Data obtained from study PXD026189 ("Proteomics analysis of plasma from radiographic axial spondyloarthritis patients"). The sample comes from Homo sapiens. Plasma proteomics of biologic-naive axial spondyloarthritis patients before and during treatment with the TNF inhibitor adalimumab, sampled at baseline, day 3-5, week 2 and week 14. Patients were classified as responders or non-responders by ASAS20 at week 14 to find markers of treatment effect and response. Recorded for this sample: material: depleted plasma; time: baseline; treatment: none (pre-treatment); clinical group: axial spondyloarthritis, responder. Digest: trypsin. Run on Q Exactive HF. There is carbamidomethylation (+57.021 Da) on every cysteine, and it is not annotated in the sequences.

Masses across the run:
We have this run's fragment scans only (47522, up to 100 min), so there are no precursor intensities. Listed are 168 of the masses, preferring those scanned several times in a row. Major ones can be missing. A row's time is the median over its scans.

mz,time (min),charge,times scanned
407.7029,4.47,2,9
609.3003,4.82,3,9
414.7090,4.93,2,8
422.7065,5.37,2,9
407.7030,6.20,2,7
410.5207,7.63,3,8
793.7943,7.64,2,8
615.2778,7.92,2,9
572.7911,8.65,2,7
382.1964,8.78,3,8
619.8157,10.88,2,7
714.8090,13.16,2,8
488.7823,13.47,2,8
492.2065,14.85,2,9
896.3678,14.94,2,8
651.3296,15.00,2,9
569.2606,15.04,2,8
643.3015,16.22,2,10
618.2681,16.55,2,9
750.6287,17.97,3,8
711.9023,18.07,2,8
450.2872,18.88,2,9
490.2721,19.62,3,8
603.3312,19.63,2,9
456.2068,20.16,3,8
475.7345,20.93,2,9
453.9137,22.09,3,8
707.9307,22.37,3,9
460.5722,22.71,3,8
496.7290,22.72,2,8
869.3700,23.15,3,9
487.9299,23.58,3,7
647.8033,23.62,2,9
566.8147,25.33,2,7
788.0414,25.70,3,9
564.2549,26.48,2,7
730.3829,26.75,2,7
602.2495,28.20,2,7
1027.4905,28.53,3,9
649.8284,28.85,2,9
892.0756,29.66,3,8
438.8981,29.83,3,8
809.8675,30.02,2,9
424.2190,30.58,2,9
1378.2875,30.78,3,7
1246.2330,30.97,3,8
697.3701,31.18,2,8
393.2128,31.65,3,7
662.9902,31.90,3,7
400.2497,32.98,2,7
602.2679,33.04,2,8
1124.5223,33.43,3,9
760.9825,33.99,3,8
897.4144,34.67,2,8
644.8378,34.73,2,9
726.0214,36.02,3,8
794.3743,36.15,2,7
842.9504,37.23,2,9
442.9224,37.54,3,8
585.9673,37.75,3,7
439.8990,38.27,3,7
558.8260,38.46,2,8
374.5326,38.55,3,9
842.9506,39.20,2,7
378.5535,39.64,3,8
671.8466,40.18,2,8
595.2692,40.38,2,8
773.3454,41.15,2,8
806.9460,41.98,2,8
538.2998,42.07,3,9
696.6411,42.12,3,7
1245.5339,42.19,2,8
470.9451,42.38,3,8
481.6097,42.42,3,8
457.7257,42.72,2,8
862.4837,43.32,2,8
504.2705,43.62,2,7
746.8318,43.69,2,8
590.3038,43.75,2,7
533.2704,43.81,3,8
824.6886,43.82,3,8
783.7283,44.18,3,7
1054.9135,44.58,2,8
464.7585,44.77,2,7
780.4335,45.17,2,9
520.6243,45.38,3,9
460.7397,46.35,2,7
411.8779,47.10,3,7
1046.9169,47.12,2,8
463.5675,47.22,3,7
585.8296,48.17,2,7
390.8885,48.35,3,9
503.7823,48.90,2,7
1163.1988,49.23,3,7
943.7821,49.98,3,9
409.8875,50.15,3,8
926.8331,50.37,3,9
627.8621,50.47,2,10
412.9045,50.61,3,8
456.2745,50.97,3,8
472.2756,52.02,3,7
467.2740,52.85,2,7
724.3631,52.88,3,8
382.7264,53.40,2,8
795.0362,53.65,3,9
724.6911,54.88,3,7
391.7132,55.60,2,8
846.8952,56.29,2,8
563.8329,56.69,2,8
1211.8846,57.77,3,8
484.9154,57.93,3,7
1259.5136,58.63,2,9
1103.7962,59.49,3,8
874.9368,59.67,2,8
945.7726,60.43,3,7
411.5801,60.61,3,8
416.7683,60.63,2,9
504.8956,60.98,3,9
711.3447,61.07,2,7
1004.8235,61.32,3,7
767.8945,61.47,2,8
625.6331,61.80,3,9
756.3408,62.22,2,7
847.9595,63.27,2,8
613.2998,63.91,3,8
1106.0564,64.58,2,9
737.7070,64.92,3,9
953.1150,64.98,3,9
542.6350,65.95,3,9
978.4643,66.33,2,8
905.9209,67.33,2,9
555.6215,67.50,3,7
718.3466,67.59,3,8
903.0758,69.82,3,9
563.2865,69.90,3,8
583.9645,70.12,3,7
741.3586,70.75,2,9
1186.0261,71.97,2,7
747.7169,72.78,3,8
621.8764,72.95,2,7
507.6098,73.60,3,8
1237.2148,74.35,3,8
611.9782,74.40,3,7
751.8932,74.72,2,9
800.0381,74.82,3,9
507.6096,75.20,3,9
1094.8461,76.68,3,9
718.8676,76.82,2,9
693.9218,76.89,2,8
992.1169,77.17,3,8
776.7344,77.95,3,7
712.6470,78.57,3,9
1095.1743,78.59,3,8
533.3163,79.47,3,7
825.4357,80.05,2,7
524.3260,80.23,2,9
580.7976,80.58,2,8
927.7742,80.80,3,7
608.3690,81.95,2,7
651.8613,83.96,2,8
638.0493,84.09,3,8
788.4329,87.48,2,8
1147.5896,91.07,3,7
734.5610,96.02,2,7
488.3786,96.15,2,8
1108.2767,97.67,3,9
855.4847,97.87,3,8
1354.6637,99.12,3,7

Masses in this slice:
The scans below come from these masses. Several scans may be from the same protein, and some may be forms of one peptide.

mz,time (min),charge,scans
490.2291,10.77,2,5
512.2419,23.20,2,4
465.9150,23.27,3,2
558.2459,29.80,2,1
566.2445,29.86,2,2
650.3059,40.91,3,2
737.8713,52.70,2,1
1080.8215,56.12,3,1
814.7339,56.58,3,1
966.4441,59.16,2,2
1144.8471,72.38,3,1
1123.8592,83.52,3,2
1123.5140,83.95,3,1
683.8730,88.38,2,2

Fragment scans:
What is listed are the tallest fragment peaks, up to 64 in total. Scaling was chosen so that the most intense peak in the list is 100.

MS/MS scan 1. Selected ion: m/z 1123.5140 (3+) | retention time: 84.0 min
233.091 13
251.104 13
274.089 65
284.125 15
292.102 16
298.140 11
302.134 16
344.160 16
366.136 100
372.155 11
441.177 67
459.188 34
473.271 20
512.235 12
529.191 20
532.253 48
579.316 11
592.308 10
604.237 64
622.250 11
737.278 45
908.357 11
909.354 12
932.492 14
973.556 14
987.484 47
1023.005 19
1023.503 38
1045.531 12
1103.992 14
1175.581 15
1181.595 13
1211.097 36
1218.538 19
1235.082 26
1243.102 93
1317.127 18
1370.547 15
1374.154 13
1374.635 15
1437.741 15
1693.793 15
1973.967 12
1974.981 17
Marked peaks:
y4: 473.271
y19: 1973.967
y19²⁺: 987.484
y20²⁺ +A: 1023.005
y24²⁺: 1243.102
y26²⁺ +DF: 1374.154
b3 +[-17.0265]-QPY: 372.155
b4 +S: 459.188
b5 +Y: 622.250
b6 +D: 737.278
y24-CH4SO²⁺: 1211.097
b4-H2O: 441.177
b5-H2O: 604.237
a3: 344.160
internal YS-H2O: 233.091
internal YS: 251.104
internal PEDVA: 512.235
internal YSYD: 529.191
y20²⁺+i: 1023.503
y19+i: 1974.981
Candidate: [-17.0265]-QPYSYDFPEDVAPALGTSFSHM[+15.9949]LGATNPTQK
Reliability: 90%
Other contenders: none found

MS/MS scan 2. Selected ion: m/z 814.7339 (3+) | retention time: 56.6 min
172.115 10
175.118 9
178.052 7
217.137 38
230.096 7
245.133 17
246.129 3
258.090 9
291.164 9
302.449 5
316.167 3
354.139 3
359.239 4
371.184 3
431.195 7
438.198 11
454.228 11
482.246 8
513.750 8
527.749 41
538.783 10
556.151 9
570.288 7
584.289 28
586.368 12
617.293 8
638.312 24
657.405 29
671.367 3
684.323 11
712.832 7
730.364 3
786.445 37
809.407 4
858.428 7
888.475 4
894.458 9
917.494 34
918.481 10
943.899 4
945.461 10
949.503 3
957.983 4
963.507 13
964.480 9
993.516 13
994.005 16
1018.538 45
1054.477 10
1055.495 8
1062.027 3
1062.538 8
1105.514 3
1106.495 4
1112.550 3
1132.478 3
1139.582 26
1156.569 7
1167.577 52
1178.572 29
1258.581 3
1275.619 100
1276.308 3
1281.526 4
Marked peaks:
y1 +R: 175.118
y3 +AL: 359.239
y5 +NL: 586.368
y6 +A: 657.405
y7 +E: 786.445
y8 +M: 917.494
y9 +T: 1018.538
y10 +C: 1178.572
y11 +P: 1275.619
y11²⁺: 638.312
y16²⁺: 957.983
y17²⁺ +A: 993.516
y18²⁺ +H: 1062.027
y19²⁺ +T: 1112.550
b6: 684.323
b8 +PI: 894.458
b9 +C: 1054.477
b9²⁺: 527.749
b10 +L: 1167.577
b10²⁺: 584.289
b12²⁺ +PC: 712.832
y11-NH3: 1258.581
a10: 1139.582
internal PC-CO: 230.096
internal PC: 258.090
Candidate: MSTHARPICLPCTMEANLALR
Reliability: 99%
Other contenders: none found

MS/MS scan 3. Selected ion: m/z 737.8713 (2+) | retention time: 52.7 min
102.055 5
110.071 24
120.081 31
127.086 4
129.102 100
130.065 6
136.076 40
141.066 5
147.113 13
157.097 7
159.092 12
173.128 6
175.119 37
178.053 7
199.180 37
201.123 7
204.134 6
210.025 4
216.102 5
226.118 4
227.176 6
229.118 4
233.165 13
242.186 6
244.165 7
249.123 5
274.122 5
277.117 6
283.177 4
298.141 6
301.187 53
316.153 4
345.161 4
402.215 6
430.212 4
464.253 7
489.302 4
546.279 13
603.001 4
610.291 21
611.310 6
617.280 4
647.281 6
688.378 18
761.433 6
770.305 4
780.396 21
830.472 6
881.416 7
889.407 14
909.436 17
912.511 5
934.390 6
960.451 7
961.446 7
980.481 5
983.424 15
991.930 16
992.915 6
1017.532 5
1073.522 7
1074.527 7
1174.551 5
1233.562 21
Marked peaks:
y1 +K: 147.113
y2 +G: 204.134
y3 +P: 301.187
y4 +Y: 464.253
y5 +F: 611.310
y7 +YD: 889.407
y8 +A: 960.451
y9 +L: 1073.522
y10 +C: 1233.562
y10²⁺: 617.280
b2 +LK: 242.186
b3 +C: 402.215
b9: 1174.551
y1-H2O: 129.102
y3-H2O: 283.177
internal CLA: 345.161
F immonium: 120.081
Y immonium: 136.076
y9+i: 1074.527
Candidate: LKCLAYDFYPGK
Reliability: 99%
Other contenders: none found

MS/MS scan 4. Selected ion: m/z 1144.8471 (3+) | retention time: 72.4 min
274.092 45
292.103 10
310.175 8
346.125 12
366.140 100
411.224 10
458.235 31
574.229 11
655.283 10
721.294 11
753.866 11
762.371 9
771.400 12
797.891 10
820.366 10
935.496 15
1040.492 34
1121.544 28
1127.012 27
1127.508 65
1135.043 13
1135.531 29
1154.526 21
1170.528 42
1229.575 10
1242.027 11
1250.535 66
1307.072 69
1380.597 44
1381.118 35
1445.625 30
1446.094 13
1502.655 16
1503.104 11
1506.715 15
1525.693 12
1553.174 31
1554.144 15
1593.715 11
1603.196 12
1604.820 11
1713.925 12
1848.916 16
Marked peaks:
y9: 935.496
y11 +GE: 1121.544
y14 +PCK: 1506.715
y14²⁺: 753.866
y21²⁺: 1127.012
y22²⁺ +S: 1170.528
y23²⁺ +C: 1250.535
y24²⁺ +L: 1307.072
y25²⁺ +F: 1380.597
y27²⁺ +DQ[+0.9840]: 1502.655
y28²⁺ +T: 1553.174
b7: 820.366
y23-NH3²⁺: 1242.027
y29-H2O²⁺: 1593.715
b3-H2O: 310.175
b4-H2O: 411.224
b6-H2O: 655.283
internal TDQ[+0.9840]: 346.125
y21²⁺+i: 1127.508
Candidate: EVVTDQ[+0.9840]FLCSGTQEDESPCKGESGGAVFLER
Reliability: 85%
Other contenders: none found

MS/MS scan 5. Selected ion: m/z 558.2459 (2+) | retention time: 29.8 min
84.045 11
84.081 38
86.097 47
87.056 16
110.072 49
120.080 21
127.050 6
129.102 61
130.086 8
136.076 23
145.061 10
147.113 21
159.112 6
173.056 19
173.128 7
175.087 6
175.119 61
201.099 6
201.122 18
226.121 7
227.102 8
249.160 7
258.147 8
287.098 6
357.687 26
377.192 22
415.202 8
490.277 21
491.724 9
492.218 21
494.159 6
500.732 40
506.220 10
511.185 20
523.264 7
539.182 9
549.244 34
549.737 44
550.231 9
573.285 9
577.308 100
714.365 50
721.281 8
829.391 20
Marked peaks:
y1 +R: 175.119
y2 +W[+15.9949]: 377.192
y3 +L: 490.277
y4 +S: 577.308
y5 +H: 714.365
y5²⁺: 357.687
y6 +D: 829.391
y6²⁺: 415.202
y8²⁺ +GN: 500.732
b2 +DG: 173.056
b3 +N: 287.098
b5 +DH: 539.182
y8-H2O²⁺: 491.724
y8-NH3²⁺: 492.218
b7-H2O: 721.281
a2: 145.061
a5: 511.185
precursor-H2O²⁺: 549.244
precursor-NH3²⁺: 549.737
internal SL-CO: 173.128
internal SL: 201.122
L/I immonium: 86.097
N immonium: 87.056
H immonium: 110.072
Candidate: DGNDHSLW[+15.9949]R
Reliability: 90%
Other contenders: none found

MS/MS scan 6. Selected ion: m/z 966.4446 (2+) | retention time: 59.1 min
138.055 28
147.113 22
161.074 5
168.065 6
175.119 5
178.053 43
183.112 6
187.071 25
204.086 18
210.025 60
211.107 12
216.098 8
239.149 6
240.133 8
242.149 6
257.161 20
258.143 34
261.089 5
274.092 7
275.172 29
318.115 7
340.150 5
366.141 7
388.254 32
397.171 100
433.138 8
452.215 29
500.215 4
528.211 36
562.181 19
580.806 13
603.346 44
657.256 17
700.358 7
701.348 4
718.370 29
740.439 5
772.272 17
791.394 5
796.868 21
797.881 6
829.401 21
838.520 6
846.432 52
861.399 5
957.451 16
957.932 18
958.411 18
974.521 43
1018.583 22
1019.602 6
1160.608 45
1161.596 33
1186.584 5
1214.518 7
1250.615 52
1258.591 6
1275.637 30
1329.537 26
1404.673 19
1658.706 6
Marked peaks:
y1 +K: 147.113
y2 +Q: 275.172
y3 +L: 388.254
y5 +SQ: 603.346
y6 +D: 718.370
y7 +Q: 846.432
y8 +K: 974.521
y9 +W: 1160.608
y9²⁺: 580.806
y10 +D: 1275.637
y11 +E: 1404.673
y13²⁺ +GM: 796.868
y14²⁺ +E: 861.399
b2 +[-17.0265]-QV: 211.107
b3 +E: 340.150
b4 +G: 397.171
b5 +M: 528.211
b6 +E: 657.256
b7 +D: 772.272
b10 +WKQ: 1214.518
b11 +D: 1329.537
y2-H2O: 257.161
y2-NH3: 258.143
y6-H2O: 700.358
y6-NH3: 701.348
y7-NH3: 829.401
y10-NH3: 1258.591
a2: 183.112
a5: 500.215
precursor-NH3²⁺: 957.932
internal EG: 187.071
internal SQ: 216.098
internal QL: 242.149
internal ME: 261.089
internal GMED: 433.138
Candidate: [-17.0265]-QVEGMEDWKQDSQLQK
Reliability: 99%
Other contenders: none found

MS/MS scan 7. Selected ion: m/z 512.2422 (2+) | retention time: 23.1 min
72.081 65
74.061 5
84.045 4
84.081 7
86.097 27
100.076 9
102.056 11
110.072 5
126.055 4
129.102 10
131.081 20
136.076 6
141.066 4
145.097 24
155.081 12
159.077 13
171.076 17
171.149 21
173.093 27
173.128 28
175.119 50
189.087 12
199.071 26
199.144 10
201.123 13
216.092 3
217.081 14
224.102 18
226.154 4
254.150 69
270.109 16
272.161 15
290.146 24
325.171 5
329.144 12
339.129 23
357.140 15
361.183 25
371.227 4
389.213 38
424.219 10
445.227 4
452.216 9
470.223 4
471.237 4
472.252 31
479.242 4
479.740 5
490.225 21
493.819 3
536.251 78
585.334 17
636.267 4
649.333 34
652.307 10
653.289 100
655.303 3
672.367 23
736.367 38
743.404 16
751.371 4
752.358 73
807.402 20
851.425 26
Marked peaks:
y1 +R: 175.119
y2 +D: 290.146
y3 +V: 389.213
y4 +M[+15.9949]: 536.251
y5 +L: 649.333
y5²⁺: 325.171
y6 +S: 736.367
y7 +A: 807.402
b2 +ES: 217.081
y4-CH4SO: 472.252
y5-CH4SO: 585.334
y6-CH4SO: 672.367
y7-CH4SO: 743.404
b2-H2O: 199.071
b3-H2O: 270.109
b4-H2O: 357.140
b5-H2O: 470.223
a1: 102.056
a2: 189.087
internal ASL-H2O: 254.150
internal ASL: 272.161
V immonium: 72.081
E-H2O immonium: 84.045
L/I immonium: 86.097
Candidate: ESASLM[+15.9949]VDR
Reliability: 99%
Other contenders: none found

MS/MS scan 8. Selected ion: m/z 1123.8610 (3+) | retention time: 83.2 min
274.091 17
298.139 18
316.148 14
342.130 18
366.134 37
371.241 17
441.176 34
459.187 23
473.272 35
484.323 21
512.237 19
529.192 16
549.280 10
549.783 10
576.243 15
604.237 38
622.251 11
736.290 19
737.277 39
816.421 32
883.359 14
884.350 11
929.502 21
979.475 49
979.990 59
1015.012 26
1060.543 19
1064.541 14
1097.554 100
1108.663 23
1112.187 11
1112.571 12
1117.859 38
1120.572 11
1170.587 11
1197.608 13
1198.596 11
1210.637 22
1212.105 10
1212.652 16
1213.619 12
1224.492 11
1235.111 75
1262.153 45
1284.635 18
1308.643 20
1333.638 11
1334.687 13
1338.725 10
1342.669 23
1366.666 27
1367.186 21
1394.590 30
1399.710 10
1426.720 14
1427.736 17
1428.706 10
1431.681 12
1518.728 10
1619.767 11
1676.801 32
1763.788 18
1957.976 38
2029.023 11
Marked peaks:
y4: 473.272
y8: 816.421
y9 +L: 929.502
y10 +M: 1060.543
y11 +H: 1197.608
y12 +S: 1284.635
y13 +F: 1431.681
y14 +S: 1518.728
y15 +T: 1619.767
y16 +G: 1676.801
y19 +PAL: 1957.976
y19²⁺: 979.475
y20 +A: 2029.023
y20²⁺: 1015.012
y21²⁺ +V: 1064.541
y24²⁺ +PED: 1235.111
y25²⁺ +F: 1308.643
b4-NH3: 459.187
b5-NH3: 622.251
b6-H2O: 736.290
b6-NH3: 737.277
b7-H2O: 883.359
b7-NH3: 884.350
b10-H2O: 1224.492
b12-H2O: 1394.590
precursor-H2O³⁺: 1117.859
internal PED: 342.130
internal PEDVA: 512.237
internal YSYD: 529.192
Candidate: QPYSYDFPEDVAPALGTSFSHMLGATNPTQK
Reliability: 99%
Other contenders: none found

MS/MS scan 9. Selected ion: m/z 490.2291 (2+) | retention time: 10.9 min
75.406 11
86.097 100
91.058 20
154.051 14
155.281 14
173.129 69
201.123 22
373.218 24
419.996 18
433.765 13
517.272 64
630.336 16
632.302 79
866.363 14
Marked peaks:
y3 +PTR: 373.218
y5 +GS: 517.272
y6 +D: 632.302
y8 +SM[+15.9949]: 866.363
b2 +LS: 201.123
a2: 173.129
L/I immonium: 86.097
Candidate: LSM[+15.9949]DGSPTR
Reliability: 99%
Other contenders: none found

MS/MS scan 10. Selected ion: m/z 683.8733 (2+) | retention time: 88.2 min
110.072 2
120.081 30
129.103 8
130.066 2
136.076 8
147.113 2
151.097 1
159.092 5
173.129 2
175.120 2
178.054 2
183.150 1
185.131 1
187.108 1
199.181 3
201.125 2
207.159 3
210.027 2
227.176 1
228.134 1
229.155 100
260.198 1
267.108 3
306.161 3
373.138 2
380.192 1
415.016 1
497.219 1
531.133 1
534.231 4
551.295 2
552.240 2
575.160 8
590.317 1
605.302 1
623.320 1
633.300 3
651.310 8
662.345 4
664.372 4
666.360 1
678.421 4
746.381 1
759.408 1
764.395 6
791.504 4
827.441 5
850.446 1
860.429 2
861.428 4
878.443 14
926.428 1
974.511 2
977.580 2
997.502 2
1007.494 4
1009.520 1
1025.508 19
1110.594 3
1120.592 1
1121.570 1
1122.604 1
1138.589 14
Marked peaks:
y2 +PL: 229.155
b2 +Q[+0.9840]H: 267.108
b3 +L: 380.192
b5 +GD: 552.240
b6 +V: 651.310
b7 +L: 764.395
b8 +N: 878.443
b9 +F: 1025.508
b10 +L: 1138.589
b5-H2O: 534.231
b6-H2O: 633.300
b7-H2O: 746.381
b8-H2O: 860.429
b9-H2O: 1007.494
b10-H2O: 1120.592
b10-NH3: 1121.570
a6: 623.320
a8: 850.446
a10: 1110.594
internal LN: 228.134
H immonium: 110.072
F immonium: 120.081
Candidate: Q[+0.9840]HLGDVLNFLPL
Reliability: 99%
Other contenders: none found

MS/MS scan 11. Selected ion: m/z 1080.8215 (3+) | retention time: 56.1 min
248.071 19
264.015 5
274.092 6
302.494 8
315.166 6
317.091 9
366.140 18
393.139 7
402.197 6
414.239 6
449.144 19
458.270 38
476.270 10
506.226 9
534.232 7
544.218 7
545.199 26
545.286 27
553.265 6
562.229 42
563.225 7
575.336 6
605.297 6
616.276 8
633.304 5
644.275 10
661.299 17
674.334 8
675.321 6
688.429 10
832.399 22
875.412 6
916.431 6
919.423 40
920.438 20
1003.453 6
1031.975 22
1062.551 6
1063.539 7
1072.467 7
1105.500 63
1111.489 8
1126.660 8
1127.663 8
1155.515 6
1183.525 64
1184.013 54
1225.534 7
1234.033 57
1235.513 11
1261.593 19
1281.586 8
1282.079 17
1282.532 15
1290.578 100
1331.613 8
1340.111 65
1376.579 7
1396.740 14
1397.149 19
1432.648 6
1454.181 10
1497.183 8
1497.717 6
Marked peaks:
y4: 545.286
y5 +E: 674.334
y7 +GT: 832.399
y8 +S: 919.423
y9 +W: 1105.500
y9²⁺: 553.265
y11 +GV: 1261.593
y13 +GN: 1432.648
y17²⁺: 1003.453
y19²⁺ +SE: 1111.489
y21²⁺ +GS: 1183.525
y22²⁺ +T: 1234.033
y23²⁺ +L: 1290.578
y24²⁺ +V: 1340.111
y27²⁺ +SNL: 1497.183
b2 +CS: 248.071
b4 +SN: 449.144
b5 +L: 562.229
b6 +V: 661.299
b8 +LT: 875.412
y22-NH3²⁺: 1225.534
y23-H2O²⁺: 1281.586
y23-NH3²⁺: 1282.079
y24-NH3²⁺: 1331.613
b3-H2O: 317.091
b5-H2O: 544.218
b5-NH3: 545.199
b6-NH3: 644.275
a5: 534.232
a6: 633.304
internal SNL: 315.166
internal SSNL: 402.197
Candidate: CSSNLVLTGSSERECQGNGVWSGTEPICR
Reliability: 99%
Other contenders: none found

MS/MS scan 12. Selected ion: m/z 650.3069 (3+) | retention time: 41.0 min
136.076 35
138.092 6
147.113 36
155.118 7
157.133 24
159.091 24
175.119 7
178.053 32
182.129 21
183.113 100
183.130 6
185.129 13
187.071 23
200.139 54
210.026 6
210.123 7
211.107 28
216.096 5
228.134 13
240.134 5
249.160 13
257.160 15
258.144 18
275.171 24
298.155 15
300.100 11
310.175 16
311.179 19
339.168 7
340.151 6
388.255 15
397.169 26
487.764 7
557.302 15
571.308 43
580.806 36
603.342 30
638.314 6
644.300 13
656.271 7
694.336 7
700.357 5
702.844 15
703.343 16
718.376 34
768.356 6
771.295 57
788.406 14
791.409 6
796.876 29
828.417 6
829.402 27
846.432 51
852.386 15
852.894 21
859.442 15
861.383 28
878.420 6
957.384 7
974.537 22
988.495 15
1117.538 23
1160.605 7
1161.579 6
Against scan 6, this peptide measures about 17.02 Da heavier. Shared peaks include that scan's y5, y6, y7, y8, y9, y9²⁺, y13²⁺ and y14²⁺. Shifted by that mass: scan 6's b2 to 228.134.
Marked peaks:
y1 +K: 147.113
y2 +Q: 275.171
y2²⁺: 138.092
y3 +L: 388.255
y5 +SQ: 603.342
y6 +D: 718.376
y7 +Q: 846.432
y8 +K: 974.537
y8²⁺: 487.764
y9 +W: 1160.605
y9²⁺: 580.806
y10²⁺ +D: 638.314
y11²⁺ +E: 702.844
y12²⁺ +M: 768.356
y13²⁺ +G: 796.876
y14²⁺ +E: 861.383
b2 +QV: 228.134
y2-H2O: 257.160
y2-NH3: 258.144
y6-H2O: 700.357
y7-H2O: 828.417
y7-NH3: 829.402
y11-NH3²⁺: 694.336
y14-H2O²⁺: 852.386
y14-NH3²⁺: 852.894
b2-H2O: 210.123
b2-NH3: 211.107
b3-H2O: 339.168
b3-NH3: 340.151
b4-NH3: 397.169
b6-H2O: 656.271
b7-H2O: 771.295
b8-H2O: 957.384
a2: 200.139
precursor-H2O³⁺: 644.300
internal EG: 187.071
internal SQ: 216.096
W immonium: 159.091
y11²⁺+i: 703.343
Candidate: QVEGMEDWKQDSQLQK
Reliability: 99%
Other contenders: none found

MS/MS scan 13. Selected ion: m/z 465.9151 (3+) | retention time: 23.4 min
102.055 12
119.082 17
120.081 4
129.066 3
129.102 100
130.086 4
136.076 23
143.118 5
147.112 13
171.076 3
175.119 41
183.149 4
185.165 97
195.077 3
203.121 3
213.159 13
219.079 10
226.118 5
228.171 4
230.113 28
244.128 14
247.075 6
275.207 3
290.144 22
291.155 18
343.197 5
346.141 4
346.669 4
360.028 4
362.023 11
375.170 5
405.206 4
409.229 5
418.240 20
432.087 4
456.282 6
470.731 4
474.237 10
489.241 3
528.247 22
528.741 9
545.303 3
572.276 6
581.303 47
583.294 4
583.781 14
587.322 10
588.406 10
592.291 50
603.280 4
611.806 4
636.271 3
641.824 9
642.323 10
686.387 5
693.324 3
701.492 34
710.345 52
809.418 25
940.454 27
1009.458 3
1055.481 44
Marked peaks:
y1 +R: 175.119
y2 +D: 290.144
y3 +K: 418.240
y4 +Y: 581.303
y4²⁺: 291.155
y5 +E: 710.345
y6 +V: 809.418
y6²⁺: 405.206
y7 +M: 940.454
y7²⁺: 470.731
y8 +D: 1055.481
y8²⁺: 528.247
y9²⁺ +K: 592.291
y10²⁺ +V: 641.824
b2 +LV: 213.159
b4 +KD: 456.282
b5 +M: 587.322
b6 +V: 686.387
y5-NH3: 693.324
y5-H2O²⁺: 346.669
y9-NH3²⁺: 583.781
a2: 185.165
internal DM-CO: 219.079
internal VK: 228.171
internal KD: 244.128
internal DM: 247.075
internal VKD: 343.197
internal DMV: 346.141
internal KDM: 375.170
internal VKDM: 474.237
E immonium: 102.055
Y immonium: 136.076
y10²⁺+i: 642.323
Candidate: LVKDMVEYKDR
Reliability: 99%
Other contenders: none found

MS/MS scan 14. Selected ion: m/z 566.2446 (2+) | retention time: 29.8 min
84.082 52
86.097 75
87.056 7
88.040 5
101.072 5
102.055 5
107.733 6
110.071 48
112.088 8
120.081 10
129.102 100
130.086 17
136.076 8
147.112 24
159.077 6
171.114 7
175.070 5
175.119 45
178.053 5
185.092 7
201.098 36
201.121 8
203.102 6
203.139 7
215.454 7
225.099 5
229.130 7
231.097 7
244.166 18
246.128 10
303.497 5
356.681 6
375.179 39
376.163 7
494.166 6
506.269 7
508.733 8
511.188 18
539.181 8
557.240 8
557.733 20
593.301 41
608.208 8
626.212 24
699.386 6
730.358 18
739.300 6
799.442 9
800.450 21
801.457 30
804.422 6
Relative to scan 5, the neutral mass is about 16.00 Da heavier. Shared peaks include that scan's b5 and y1. Shifted by that mass, divided by the ion's charge: that scan's y3 to 506.269, y4 to 593.301, y5 to 730.358, y8²⁺ to 508.733.
Marked peaks:
y1 +R: 175.119
y3 +LW[+31.9898]: 506.269
y4 +S: 593.301
y5 +H: 730.358
y8²⁺ +GND: 508.733
b5: 539.181
b6 +S: 626.212
b7 +L: 739.300
y2-H2O: 375.179
y2-NH3: 376.163
y5-H2O²⁺: 356.681
b6-H2O: 608.208
a1: 88.040
a5: 511.188
precursor-H2O²⁺: 557.240
precursor-NH3²⁺: 557.733
L/I immonium: 86.097
N immonium: 87.056
H immonium: 110.071
R-NH3 immonium: 112.088
Candidate: DGNDHSLW[+31.9898]R
Reliability: 90%
Other contenders: none found

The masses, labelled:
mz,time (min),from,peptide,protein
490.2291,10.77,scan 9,LSM[+15.9949]DGSPTR,KLKB1
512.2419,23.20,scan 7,ESASLM[+15.9949]VDR,C2
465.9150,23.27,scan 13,LVKDMVEYKDR,AFM
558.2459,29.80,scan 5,DGNDHSLW[+15.9949]R,C2
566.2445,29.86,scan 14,DGNDHSLW[+31.9898]R,C2
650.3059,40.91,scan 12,QVEGMEDWKQDSQLQK,AZGP1
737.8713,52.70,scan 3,LKCLAYDFYPGK,AZGP1
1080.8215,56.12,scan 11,CSSNLVLTGSSERECQGNGVWSGTEPICR,C2
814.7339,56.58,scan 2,MSTHARPICLPCTMEANLALR,C2
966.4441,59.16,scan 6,[-17.0265]-QVEGMEDWKQDSQLQK,AZGP1
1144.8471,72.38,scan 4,EVVTDQ[+0.9840]FLCSGTQEDESPCKGESGGAVFLER,C2
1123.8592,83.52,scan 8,QPYSYDFPEDVAPALGTSFSHMLGATNPTQK,C2
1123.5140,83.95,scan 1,[-17.0265]-QPYSYDFPEDVAPALGTSFSHM[+15.9949]LGATNPTQK,C2
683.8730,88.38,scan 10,Q[+0.9840]HLGDVLNFLPL,C2

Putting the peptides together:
- Scans 1, 2, 4, 5, 7, 8, 10, 11 and 14: 7 peptides of Complement C2 (C2, P06681). These scans cover residues 177-236, 275-283, 511-519, 573-593, 657-687 and 741-752 of its 752 residues.
- Scans 3, 6 and 12: 2 peptides of Zinc-alpha-2-glycoprotein (AZGP1, P25311). These scans cover residues 76-91 and 223-234 of its 298 residues.